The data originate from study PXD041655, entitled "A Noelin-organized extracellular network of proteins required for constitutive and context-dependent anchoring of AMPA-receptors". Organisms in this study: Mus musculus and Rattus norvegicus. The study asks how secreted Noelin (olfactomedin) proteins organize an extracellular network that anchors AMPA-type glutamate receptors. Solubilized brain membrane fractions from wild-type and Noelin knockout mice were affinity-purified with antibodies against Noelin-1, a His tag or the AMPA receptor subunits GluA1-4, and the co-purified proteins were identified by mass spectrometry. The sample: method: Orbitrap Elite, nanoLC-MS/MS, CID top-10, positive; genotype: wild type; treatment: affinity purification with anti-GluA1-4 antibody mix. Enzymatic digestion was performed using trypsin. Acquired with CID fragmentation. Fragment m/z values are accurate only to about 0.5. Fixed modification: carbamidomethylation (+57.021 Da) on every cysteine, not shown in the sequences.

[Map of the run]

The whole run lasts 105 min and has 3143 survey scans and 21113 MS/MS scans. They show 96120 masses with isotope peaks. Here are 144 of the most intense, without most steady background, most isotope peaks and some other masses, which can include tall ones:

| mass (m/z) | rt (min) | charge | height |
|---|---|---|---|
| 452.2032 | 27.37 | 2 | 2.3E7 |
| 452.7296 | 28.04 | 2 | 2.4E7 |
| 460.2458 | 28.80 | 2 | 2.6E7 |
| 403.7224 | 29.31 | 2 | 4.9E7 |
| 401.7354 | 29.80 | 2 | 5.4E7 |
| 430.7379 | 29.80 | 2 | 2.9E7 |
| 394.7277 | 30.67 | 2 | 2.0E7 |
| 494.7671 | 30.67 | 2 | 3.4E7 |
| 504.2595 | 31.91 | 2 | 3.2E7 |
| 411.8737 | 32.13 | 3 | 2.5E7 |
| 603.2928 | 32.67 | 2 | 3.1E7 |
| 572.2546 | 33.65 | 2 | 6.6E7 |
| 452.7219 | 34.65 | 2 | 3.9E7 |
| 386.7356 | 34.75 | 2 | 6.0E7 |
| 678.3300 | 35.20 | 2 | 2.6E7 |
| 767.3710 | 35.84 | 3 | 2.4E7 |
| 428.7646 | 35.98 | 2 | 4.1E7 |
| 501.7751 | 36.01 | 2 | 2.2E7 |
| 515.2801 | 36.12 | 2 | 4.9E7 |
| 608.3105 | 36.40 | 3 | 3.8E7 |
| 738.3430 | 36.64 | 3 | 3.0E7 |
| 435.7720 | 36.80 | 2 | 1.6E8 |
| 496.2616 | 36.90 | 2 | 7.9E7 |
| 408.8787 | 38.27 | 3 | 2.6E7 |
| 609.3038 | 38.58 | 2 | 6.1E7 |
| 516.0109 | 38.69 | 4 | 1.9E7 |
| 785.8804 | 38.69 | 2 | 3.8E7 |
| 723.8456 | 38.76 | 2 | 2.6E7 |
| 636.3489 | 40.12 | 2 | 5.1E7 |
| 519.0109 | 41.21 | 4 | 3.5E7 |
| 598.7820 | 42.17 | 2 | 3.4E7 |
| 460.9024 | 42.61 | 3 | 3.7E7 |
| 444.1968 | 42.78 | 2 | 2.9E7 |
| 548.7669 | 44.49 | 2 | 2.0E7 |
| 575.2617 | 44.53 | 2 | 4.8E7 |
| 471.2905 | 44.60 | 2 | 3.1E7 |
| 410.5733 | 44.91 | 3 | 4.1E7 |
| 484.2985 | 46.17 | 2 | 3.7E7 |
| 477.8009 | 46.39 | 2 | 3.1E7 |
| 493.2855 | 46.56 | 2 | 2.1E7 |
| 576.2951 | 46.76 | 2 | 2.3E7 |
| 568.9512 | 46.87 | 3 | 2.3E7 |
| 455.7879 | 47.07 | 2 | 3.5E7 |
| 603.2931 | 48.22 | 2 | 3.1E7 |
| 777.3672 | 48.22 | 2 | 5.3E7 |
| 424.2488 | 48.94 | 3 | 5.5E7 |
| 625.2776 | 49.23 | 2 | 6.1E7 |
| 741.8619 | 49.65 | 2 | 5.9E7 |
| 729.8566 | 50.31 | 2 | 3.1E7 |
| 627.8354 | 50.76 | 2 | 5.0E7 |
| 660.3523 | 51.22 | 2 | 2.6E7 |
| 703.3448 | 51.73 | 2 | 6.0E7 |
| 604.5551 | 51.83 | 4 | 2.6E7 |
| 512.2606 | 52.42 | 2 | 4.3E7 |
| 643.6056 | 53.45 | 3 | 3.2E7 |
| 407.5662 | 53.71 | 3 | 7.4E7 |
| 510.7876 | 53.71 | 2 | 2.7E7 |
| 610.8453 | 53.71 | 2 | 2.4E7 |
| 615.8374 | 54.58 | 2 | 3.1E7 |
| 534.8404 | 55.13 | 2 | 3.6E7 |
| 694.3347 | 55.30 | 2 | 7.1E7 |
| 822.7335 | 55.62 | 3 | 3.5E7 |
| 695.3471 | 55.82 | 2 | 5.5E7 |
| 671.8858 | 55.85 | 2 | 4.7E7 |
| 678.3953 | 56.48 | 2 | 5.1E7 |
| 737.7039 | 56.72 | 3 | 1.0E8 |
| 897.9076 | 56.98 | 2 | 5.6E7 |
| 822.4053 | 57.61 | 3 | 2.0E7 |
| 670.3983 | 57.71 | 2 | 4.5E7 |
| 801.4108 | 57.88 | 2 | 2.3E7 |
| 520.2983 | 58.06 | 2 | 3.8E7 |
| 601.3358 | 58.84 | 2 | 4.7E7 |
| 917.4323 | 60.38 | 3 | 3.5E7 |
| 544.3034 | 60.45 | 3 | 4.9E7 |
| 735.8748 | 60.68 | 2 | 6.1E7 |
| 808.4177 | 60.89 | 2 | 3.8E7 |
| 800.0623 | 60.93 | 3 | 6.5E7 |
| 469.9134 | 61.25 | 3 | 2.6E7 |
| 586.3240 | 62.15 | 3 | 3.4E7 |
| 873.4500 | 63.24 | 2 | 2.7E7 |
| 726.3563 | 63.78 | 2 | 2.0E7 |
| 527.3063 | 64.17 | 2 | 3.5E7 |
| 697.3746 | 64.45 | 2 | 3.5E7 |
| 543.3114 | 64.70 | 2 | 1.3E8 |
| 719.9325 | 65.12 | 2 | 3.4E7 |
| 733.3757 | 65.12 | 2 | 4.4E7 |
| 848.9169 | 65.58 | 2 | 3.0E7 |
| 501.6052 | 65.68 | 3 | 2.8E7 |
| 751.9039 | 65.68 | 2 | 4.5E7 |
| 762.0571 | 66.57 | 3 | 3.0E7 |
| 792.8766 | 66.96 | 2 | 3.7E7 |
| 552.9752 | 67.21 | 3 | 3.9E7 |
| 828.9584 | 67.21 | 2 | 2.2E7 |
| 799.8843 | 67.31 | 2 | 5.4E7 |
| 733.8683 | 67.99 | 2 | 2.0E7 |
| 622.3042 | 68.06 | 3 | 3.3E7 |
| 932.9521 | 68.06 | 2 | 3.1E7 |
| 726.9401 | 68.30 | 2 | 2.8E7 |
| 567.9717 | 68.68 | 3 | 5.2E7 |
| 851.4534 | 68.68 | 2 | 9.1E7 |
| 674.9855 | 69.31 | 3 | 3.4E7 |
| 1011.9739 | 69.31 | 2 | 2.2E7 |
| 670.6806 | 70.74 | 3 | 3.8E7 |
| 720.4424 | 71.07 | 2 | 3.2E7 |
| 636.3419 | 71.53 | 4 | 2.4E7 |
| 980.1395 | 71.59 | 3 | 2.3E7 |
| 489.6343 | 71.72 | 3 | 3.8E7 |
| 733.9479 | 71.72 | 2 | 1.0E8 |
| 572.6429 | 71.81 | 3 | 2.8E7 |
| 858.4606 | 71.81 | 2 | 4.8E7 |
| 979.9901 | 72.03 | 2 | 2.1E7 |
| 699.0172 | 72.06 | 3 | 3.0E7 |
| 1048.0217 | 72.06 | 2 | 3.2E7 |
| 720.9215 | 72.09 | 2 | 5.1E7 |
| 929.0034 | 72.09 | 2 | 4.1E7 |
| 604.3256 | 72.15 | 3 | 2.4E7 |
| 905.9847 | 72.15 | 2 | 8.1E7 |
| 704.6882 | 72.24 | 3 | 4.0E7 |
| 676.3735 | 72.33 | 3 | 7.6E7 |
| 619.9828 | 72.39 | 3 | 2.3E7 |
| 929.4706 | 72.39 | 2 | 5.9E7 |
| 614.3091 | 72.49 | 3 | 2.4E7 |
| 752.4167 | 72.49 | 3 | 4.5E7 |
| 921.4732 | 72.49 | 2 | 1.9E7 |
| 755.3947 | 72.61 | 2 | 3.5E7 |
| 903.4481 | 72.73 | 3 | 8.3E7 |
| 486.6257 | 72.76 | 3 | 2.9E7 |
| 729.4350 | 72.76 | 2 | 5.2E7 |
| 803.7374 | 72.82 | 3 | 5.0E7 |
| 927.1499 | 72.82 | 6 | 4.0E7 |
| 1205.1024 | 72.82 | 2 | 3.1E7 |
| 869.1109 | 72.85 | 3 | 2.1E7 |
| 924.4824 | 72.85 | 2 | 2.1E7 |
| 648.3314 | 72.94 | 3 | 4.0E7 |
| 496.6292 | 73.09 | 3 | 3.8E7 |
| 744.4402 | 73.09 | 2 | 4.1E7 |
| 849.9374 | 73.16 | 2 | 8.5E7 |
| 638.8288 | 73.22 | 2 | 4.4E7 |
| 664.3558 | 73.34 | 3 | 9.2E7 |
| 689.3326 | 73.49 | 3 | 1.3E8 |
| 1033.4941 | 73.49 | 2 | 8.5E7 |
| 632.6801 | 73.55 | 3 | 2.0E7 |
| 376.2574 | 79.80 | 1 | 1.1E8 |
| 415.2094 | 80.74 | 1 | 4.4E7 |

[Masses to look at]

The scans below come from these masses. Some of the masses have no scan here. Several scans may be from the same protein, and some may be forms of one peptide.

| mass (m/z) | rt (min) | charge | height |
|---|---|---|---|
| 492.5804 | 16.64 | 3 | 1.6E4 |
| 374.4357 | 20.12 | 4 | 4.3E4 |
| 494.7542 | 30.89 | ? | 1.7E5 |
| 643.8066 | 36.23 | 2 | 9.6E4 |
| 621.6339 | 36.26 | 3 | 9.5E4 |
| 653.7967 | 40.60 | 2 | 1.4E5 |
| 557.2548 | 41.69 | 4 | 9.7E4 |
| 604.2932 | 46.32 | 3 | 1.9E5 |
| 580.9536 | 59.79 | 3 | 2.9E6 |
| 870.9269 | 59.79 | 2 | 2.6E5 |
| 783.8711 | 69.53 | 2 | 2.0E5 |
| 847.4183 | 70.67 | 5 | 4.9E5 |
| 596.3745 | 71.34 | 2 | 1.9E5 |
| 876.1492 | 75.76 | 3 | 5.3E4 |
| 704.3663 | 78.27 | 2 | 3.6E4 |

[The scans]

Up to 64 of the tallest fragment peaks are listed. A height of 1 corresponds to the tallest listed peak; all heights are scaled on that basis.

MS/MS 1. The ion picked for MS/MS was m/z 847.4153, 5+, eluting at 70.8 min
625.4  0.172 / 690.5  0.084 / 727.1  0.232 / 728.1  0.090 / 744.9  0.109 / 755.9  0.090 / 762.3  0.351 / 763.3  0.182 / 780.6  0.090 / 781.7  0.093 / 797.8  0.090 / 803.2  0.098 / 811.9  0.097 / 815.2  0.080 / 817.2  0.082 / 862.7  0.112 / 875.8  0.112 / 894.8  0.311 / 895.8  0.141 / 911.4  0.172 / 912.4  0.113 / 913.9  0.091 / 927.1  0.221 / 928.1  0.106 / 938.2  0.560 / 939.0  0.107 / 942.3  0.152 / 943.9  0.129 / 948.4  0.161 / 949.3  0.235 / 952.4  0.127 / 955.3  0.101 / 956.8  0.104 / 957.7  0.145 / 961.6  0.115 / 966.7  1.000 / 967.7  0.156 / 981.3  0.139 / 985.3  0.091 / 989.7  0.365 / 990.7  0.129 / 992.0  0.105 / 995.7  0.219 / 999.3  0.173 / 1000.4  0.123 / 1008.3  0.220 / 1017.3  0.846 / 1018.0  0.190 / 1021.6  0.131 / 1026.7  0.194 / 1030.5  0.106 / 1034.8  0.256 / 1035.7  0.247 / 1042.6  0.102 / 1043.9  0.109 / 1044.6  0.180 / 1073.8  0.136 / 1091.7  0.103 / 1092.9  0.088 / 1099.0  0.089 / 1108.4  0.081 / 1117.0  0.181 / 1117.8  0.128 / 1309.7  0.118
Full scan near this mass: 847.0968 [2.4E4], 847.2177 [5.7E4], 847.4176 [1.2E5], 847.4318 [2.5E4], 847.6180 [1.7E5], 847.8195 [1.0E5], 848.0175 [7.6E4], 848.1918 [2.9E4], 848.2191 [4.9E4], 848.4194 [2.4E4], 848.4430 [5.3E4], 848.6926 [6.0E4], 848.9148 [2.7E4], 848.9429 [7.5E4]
Top candidate: MFILDKVEGDTCSLN[+0.9840]EFSITGSTYAPIGEVQKDDKPVK (possible); MFILDKVEGDTCSLNEFSITGSTYAPIGEVQKDDKPVK with an M+1 precursor (unlikely)
Protein: Sarcoplasmic/endoplasmic reticulum calcium ATPase 2 (Atp2a2, O55143), if the peptide is right
Fragments explained for the first candidate: {"625.4": "b11^2", "762.3": "y14^2", "894.8": "y16^2", "938.2": "y17^2", "966.7": "y18^2", "1017.3": "y19^2", "1044.6": "b18^2", "1073.8": "y20^2", "1117.0": "y21^2"}

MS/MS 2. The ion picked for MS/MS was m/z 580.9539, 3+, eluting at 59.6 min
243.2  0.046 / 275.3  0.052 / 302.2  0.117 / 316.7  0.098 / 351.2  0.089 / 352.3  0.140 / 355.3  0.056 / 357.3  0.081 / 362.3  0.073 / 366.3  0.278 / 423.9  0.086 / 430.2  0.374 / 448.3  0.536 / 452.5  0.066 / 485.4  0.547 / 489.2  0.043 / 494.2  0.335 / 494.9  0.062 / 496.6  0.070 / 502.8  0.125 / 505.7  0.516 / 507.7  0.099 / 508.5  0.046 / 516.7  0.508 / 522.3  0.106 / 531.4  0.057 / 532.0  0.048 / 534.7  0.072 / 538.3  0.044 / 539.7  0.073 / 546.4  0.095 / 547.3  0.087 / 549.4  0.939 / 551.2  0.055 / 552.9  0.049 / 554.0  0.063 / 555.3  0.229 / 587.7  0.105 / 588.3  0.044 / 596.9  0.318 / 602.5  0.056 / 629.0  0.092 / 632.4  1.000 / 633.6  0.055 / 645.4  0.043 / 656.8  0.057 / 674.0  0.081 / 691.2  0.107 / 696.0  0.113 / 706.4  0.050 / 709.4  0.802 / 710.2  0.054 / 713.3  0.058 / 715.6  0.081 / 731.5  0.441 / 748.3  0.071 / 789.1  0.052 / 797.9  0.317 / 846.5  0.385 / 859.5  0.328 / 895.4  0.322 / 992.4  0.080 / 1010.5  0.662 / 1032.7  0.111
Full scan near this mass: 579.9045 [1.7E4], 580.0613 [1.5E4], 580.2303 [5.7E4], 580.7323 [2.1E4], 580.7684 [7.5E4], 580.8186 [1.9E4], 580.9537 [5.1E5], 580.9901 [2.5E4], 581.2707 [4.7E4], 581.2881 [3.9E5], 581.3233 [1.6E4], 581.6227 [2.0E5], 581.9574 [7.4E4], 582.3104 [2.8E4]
Top candidate: RSIQFVDWCPTGFK (confident)
Protein: Tubulin alpha-1B chain (Tuba1b, P05213) (or a close relative)
Peaks accounted for: {"243.2": "b4^2", "275.3": "y5^2", "316.7": "b5^2", "351.2": "y3", "355.3": "y6^2", "357.3": "b3", "366.3": "b6^2", "423.9": "b7^2", "448.3": "y7^2", "485.4": "b4", "505.7": "y8^2", "507.7": "b8-18^2", "516.7": "b8^2", "531.4": "y5-18", "546.4": "y9-18^2", "549.4": "y5", "555.3": "y9^2", "596.9": "b9^2", "629.0": "y10^2", "632.4": "b5", "633.6": "b5 iso1", "645.4": "b10^2", "696.0": "b11^2", "709.4": "y6", "710.2": "y6 iso1", "715.6": "b12-18^2", "731.5": "b6", "789.1": "b13-18^2", "797.9": "b13^2", "846.5": "b7", "895.4": "y7", "1010.5": "y8", "1032.7": "b8"}

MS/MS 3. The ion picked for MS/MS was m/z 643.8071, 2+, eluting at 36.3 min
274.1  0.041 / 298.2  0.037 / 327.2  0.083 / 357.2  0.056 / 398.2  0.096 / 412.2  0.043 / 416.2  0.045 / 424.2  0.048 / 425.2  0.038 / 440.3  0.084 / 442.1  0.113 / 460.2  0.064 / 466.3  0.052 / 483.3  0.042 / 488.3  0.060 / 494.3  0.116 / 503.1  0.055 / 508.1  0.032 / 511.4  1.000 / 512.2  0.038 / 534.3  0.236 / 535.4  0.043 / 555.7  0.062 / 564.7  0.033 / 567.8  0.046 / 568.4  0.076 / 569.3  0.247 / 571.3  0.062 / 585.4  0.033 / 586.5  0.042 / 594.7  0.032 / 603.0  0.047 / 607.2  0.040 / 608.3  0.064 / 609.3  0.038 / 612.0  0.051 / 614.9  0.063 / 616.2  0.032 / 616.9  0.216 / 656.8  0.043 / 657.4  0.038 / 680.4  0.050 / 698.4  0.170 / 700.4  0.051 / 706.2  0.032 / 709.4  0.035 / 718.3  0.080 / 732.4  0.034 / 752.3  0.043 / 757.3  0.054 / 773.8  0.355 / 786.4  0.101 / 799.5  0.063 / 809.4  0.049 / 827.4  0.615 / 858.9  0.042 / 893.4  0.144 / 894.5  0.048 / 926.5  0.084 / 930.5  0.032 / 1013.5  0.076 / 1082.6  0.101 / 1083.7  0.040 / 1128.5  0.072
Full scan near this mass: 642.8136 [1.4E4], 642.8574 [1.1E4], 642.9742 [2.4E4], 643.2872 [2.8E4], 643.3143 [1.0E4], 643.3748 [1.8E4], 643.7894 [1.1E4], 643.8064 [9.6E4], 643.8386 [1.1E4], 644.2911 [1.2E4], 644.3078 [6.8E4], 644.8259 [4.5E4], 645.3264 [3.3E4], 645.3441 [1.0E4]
Top candidate: SADSVEEPDPLK (confident)
Protein: Junctional cadherin 5-associated protein (Jcad, Q5DTX6)
Peaks accounted for: {"274.1": "b3", "357.2": "y3", "442.1": "b5-18", "460.2": "b5", "569.3": "y5", "571.3": "b6-18", "680.4": "y6-18", "698.4": "y6", "718.3": "b7", "809.4": "y7-18", "827.4": "y7", "926.5": "y8", "930.5": "b9", "1013.5": "y9", "1128.5": "y10"}

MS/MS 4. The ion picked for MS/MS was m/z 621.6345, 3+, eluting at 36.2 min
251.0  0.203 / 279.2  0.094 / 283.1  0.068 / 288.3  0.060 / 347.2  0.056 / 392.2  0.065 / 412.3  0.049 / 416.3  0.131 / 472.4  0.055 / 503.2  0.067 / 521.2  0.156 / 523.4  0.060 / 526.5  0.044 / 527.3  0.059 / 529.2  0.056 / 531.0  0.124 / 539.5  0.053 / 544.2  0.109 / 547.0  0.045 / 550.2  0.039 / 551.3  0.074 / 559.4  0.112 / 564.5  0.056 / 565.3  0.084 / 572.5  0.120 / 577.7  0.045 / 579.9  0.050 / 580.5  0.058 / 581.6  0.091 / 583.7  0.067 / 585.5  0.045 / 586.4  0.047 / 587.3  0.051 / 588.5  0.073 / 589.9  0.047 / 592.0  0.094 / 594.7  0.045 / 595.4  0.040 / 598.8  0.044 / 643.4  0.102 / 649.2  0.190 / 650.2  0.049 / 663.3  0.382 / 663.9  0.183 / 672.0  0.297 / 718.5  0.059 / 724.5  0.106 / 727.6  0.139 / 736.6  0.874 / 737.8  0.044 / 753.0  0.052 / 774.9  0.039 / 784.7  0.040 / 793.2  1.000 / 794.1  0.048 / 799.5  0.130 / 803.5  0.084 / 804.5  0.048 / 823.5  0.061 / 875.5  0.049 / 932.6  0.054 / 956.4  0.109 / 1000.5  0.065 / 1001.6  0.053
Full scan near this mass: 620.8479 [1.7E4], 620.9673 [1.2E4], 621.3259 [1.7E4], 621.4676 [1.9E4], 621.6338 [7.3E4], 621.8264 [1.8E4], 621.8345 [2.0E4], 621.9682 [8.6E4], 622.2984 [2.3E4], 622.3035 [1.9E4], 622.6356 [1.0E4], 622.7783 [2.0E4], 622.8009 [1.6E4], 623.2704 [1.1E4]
Top candidate: N[+0.9840]YLEQPGKECVQPATK (probable)
Protein: Sarcoplasmic/endoplasmic reticulum calcium ATPase 2 (Atp2a2, O55143)
Peaks accounted for: {"251.0": "a2", "279.2": "b2", "392.2": "b3", "416.3": "y4", "503.2": "b4-18", "521.2": "b4", "531.0": "y9^2 or b9^2", "544.2": "y5", "559.4": "y10^2", "643.4": "y6", "649.2": "b5", "650.2": "b5 iso1", "663.3": "y12-18^2 or y12-17^2", "672.0": "y12^2", "724.5": "b12^2", "727.6": "y13-18^2", "736.6": "y13^2", "793.2": "y14^2", "799.5": "b14-18^2", "803.5": "y7 or b7", "932.6": "y8"}

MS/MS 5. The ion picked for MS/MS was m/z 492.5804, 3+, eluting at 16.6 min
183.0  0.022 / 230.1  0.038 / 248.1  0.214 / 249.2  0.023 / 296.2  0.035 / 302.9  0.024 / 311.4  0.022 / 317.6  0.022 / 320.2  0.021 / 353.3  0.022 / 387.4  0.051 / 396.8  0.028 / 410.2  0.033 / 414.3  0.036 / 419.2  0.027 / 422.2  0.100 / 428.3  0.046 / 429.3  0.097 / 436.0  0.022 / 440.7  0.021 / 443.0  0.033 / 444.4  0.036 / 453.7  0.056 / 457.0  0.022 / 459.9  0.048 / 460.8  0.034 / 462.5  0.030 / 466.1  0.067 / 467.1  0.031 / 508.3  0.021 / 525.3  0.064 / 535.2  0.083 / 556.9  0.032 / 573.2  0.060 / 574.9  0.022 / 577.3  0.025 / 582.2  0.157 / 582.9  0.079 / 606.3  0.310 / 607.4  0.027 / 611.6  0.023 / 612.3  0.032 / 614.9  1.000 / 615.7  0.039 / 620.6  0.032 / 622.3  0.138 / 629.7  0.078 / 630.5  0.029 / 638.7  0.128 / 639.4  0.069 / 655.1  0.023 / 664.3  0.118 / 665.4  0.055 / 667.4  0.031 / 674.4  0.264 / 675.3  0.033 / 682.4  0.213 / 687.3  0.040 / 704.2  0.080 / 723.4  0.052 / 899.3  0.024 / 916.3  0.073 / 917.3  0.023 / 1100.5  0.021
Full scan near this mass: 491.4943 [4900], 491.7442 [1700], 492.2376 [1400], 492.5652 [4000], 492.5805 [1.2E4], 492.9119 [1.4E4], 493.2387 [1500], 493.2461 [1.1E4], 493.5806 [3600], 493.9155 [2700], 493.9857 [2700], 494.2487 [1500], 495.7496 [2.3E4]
Top candidate: KALPDTSEDRDTK (confident)
Protein: Striatin (Strn, O55106)
Peaks accounted for: {"230.1": "y2-18", "248.1": "y2", "296.2": "b3-17", "422.2": "b8^2", "508.3": "b5-17", "525.3": "b5", "582.2": "y10^2", "614.9": "b11^2", "638.7": "y11^2", "674.4": "y12^2"}

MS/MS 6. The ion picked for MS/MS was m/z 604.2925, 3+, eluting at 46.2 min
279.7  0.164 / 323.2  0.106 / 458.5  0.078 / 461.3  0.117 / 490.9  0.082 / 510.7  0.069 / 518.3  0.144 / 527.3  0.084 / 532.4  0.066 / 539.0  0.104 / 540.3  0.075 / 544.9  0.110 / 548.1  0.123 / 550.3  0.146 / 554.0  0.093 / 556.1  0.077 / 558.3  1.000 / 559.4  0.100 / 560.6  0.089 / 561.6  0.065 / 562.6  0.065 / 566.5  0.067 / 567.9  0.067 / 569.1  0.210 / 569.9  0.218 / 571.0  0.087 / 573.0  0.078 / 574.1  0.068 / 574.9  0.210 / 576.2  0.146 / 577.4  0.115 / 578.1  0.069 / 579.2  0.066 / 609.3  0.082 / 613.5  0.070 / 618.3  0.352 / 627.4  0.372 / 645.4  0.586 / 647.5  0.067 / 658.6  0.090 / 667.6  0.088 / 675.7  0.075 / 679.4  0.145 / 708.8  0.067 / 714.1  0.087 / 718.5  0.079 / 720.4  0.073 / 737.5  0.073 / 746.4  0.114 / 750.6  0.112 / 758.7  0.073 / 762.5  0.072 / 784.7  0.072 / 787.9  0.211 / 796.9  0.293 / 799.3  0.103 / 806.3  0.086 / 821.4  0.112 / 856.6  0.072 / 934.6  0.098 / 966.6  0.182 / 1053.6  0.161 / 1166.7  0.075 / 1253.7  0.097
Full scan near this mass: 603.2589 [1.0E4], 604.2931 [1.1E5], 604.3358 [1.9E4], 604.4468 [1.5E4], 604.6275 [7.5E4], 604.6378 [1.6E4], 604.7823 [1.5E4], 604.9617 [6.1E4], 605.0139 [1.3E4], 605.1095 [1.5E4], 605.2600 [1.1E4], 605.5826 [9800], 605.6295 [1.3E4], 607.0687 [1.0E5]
Top candidate: AFTGREFDELSPSAQR (probable)
Protein: Sarcoplasmic/endoplasmic reticulum calcium ATPase 2 (Atp2a2, O55143)
Peaks accounted for: {"279.7": "y5^2", "461.3": "y4", "518.3": "b9-18^2", "527.3": "b9^2", "540.3": "y5-18", "558.3": "y5", "559.4": "y5 iso1", "566.5": "y10-18^2", "618.3": "b11-18^2", "627.4": "b11^2", "645.4": "y6", "737.5": "y13-18^2", "787.9": "y14-18^2", "796.9": "y14^2", "1053.6": "b9", "1166.7": "b10", "1253.7": "b11"}

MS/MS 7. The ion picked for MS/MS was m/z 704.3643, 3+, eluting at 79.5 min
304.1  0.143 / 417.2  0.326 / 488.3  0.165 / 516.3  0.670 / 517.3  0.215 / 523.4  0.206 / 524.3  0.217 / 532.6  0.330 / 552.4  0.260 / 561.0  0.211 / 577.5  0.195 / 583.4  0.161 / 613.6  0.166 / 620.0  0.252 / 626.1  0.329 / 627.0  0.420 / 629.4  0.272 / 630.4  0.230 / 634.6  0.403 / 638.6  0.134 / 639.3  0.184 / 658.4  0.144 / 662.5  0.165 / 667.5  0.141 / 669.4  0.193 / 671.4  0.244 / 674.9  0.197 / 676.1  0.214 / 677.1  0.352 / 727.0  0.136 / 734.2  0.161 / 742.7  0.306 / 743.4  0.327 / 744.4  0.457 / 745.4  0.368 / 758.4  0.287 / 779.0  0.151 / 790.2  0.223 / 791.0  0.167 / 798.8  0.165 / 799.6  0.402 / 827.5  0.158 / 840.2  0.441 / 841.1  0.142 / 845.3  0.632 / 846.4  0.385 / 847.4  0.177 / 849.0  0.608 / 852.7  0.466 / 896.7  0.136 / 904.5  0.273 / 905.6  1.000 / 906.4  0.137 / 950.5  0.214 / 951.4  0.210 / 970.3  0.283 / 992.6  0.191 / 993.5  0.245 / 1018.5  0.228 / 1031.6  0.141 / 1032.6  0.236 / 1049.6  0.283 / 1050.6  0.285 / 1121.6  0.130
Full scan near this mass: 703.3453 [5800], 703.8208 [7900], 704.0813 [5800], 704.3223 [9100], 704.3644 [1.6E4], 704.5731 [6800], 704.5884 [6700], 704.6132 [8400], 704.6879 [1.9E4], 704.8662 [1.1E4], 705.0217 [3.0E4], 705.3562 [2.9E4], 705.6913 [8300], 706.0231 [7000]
Top candidate: unidentified

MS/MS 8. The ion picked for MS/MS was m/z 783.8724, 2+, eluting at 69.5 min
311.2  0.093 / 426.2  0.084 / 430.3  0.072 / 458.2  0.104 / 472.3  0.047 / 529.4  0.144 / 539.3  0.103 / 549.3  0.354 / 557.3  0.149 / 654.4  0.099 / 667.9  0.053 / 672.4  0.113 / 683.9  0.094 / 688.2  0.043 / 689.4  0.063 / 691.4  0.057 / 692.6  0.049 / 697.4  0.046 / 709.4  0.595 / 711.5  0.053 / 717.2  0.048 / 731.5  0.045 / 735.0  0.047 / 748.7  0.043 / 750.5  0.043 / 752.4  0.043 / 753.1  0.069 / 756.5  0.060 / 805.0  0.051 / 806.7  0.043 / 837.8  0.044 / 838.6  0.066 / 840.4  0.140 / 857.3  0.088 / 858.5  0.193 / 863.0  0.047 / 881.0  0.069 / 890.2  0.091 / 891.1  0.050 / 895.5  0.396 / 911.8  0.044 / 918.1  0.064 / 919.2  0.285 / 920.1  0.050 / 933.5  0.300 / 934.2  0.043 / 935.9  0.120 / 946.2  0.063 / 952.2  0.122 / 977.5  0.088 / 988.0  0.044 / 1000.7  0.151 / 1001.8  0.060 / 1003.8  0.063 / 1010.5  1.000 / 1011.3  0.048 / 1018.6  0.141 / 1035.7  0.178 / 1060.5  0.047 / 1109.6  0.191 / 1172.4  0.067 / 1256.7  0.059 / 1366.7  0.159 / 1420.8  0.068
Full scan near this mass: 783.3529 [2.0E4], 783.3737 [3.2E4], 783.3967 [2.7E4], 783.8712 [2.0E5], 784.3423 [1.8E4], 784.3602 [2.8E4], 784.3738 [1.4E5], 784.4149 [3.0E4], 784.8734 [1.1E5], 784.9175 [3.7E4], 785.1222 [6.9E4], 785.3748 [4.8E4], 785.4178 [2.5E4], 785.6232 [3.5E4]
Against scan 2, the neutral mass is about 174.11 Da lighter. Recurring here: that scan's y5, y6, y7 and y8. Shifted by that mass: scan 2's b4 to 311.2 (b3 here), b5 to 458.2 (b4 here), b6 to 557.3 (b5 here), b7 to 672.4 (b6 here), b8 to 858.5 (b7 here).
Top candidate: S[-18.0106]IQFVDWCPTGFK (likely)
Protein: Tubulin alpha-1B chain (Tuba1b, P05213) (or a close relative), if the peptide is right
Peaks accounted for: {"311.2": "b3", "430.3": "a4", "458.2": "b4", "529.4": "a5", "539.3": "b5-18", "549.3": "y5", "557.3": "b5", "654.4": "b6-18", "672.4": "b6", "683.9": "y11-18^2", "691.4": "y6-18", "709.4": "y6", "840.4": "b7-18", "858.5": "b7", "895.5": "y7", "1010.5": "y8", "1018.6": "b8", "1109.6": "y9", "1366.7": "y11-18", "1420.8": "b12"}

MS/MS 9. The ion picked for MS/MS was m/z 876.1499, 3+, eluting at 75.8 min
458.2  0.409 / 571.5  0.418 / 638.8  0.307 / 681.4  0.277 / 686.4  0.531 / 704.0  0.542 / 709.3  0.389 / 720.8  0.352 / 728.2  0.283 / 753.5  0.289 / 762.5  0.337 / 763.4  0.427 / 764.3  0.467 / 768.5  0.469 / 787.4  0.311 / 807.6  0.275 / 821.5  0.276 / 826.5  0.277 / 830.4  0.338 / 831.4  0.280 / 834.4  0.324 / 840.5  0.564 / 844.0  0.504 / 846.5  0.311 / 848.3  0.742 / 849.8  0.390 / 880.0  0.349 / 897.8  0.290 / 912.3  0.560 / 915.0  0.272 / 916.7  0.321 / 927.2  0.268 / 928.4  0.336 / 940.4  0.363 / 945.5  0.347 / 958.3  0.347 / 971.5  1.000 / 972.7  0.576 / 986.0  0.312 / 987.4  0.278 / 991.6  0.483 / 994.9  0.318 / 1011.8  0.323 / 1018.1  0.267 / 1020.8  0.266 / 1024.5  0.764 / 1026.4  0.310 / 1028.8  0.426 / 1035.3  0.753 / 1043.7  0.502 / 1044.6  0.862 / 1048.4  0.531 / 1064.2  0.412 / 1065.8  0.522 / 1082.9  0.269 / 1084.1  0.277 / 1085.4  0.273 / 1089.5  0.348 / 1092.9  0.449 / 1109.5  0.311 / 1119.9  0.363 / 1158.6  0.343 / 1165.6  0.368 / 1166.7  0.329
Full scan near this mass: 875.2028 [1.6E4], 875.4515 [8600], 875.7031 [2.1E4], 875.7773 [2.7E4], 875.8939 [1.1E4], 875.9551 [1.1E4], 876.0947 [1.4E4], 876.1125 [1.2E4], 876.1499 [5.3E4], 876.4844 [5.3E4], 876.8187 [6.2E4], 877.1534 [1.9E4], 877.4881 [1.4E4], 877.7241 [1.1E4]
Top candidate: VASALVPSQLIYNLIVSATDLGPER (probable)
Protein: Protocadherin Fat 4 (Fat4, Q2PZL6)
Peaks accounted for: {"458.2": "y4", "571.5": "y5", "686.4": "y6", "787.4": "y7", "945.5": "y9", "971.5": "b19^2", "1028.8": "b20^2", "1043.7": "y19^2", "1044.6": "y10", "1084.1": "y20-18^2", "1085.4": "b21^2"}

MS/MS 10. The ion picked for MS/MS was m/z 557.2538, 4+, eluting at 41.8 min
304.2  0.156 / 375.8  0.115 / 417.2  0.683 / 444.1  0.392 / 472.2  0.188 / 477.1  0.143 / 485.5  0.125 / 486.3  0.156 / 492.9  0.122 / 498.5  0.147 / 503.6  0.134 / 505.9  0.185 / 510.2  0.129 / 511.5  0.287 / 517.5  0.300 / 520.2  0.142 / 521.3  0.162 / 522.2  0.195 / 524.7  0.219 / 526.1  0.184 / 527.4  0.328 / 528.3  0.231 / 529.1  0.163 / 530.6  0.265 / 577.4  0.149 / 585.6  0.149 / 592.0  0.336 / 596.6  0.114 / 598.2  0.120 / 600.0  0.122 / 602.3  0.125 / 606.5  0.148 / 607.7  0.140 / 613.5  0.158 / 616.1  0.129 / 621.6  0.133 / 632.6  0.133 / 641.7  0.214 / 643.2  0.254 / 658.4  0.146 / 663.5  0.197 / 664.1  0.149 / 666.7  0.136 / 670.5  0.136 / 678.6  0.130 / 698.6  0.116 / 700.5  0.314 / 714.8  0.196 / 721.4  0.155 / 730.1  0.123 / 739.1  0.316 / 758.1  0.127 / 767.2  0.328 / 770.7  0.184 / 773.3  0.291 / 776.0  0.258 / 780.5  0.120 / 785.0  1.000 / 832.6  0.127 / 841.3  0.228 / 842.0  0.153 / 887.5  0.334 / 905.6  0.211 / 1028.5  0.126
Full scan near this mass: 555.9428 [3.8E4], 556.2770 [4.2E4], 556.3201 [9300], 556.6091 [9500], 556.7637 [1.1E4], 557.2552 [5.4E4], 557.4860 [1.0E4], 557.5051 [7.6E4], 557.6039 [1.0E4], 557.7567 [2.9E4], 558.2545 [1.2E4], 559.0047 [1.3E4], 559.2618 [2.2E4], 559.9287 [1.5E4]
Top candidate: no peptide assigned

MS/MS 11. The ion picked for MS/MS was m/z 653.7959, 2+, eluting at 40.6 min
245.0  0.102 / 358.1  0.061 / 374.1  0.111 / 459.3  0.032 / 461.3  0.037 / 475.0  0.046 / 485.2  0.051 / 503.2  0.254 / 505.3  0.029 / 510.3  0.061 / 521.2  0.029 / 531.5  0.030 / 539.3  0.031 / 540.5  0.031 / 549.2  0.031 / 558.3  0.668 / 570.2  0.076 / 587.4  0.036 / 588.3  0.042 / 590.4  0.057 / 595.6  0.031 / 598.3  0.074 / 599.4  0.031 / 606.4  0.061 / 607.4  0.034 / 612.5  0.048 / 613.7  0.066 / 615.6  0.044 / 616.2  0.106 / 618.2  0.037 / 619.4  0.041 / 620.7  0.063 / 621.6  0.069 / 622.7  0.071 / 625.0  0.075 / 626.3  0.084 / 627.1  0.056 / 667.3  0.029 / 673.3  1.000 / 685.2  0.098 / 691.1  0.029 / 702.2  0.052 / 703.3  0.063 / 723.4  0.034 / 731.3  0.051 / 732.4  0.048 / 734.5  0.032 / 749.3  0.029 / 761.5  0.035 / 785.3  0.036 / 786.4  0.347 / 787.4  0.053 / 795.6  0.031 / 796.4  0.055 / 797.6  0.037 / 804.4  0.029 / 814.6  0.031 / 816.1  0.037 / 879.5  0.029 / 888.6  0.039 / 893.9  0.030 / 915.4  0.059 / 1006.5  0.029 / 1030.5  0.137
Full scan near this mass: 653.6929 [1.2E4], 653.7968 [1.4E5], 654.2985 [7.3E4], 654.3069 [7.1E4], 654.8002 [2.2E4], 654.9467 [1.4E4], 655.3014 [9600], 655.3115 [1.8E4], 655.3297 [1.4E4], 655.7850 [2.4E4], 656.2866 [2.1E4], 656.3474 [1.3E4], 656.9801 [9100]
Against scan 6, this peptide measures about 504.28 Da lighter. Recurring here: that scan's y4 and y5. Shifted by that mass: scan 6's b11 to 749.3 (b6 here).
Top candidate: EFDELS[+27.9949]PSAQR (probable)
Protein: Sarcoplasmic/endoplasmic reticulum calcium ATPase 2 (Atp2a2, O55143)
Peaks accounted for: {"374.1": "b3-18 or y3", "461.3": "y4", "503.2": "b4-18", "521.2": "b4", "558.3": "y5", "616.2": "b5-18", "673.3": "y6", "731.3": "b6-18", "749.3": "b6", "786.4": "y7", "787.4": "y7 iso1", "1030.5": "y9"}

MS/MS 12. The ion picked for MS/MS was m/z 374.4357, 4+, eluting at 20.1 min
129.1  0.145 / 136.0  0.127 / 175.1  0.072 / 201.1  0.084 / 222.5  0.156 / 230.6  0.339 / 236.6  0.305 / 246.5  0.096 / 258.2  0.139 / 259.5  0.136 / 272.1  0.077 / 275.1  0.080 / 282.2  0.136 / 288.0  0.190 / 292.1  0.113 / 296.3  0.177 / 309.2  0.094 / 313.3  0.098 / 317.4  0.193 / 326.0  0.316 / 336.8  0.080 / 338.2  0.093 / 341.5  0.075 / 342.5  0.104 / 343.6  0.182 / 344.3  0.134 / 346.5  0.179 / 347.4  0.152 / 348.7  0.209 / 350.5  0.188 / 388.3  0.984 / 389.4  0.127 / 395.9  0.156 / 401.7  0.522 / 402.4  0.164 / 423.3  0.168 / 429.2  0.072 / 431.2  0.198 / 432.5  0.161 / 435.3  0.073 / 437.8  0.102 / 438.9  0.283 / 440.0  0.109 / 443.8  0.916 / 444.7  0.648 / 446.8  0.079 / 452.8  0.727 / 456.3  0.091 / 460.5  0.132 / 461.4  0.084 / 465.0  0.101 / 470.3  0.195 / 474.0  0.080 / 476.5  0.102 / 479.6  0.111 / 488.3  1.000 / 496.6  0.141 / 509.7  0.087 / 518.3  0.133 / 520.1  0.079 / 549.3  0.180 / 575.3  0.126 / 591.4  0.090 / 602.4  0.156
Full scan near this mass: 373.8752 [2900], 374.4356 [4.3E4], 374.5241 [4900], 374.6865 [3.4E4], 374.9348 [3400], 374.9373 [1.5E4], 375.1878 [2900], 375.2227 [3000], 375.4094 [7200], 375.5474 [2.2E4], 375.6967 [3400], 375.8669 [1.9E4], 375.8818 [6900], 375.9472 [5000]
Top candidate: YKPMAEAEDANKK (confident)
Protein: G-protein coupled receptor-associated sorting protein 1 (Gprasp1, Q5U4C1)
Peaks accounted for: {"230.6": "y4^2", "292.1": "b2", "326.0": "y9^3", "388.3": "y7^2", "452.8": "y8^2", "488.3": "y9^2", "518.3": "b9^2", "520.1": "b4", "575.3": "y5", "591.4": "b5"}

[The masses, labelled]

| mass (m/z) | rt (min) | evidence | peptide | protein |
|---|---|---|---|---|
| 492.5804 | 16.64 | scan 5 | KALPDTSEDRDTK | Strn |
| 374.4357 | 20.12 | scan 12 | YKPMAEAEDANKK | Gprasp1 |
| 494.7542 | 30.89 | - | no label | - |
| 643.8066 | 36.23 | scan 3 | SADSVEEPDPLK | Jcad |
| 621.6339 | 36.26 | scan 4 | N[+0.9840]YLEQPGKECVQPATK | Atp2a2 |
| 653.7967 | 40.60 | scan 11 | EFDELS[+27.9949]PSAQR | Atp2a2 |
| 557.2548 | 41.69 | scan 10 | no label | - |
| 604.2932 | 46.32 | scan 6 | AFTGREFDELSPSAQR | Atp2a2 |
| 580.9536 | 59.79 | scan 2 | RSIQFVDWCPTGFK | Tuba1b (or a close relative) |
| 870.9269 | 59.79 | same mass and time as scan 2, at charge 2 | RSIQFVDWCPTGFK | Tuba1b (or a close relative) |
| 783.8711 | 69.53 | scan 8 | S[-18.0106]IQFVDWCPTGFK (uncertain) | Tuba1b (or a close relative), if the peptide is right |
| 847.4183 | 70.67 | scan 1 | MFILDKVEGDTCSLN[+0.9840]EFSITGSTYAPIGEVQKDDKPVK (only a guess) | Atp2a2, if the peptide is right |
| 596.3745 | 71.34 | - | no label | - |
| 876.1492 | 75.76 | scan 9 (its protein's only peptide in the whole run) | VASALVPSQLIYNLIVSATDLGPER | Fat4 (rests on one peptide) |
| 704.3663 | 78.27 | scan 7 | no label | - |

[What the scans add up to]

- Scans 4, 6 and 11: 3 peptides of Sarcoplasmic/endoplasmic reticulum calcium ATPase 2 (Atp2a2, O55143). These scans cover residues 651-666 and 989-1004 of its 1044 residues. Scan 1 may belong here too.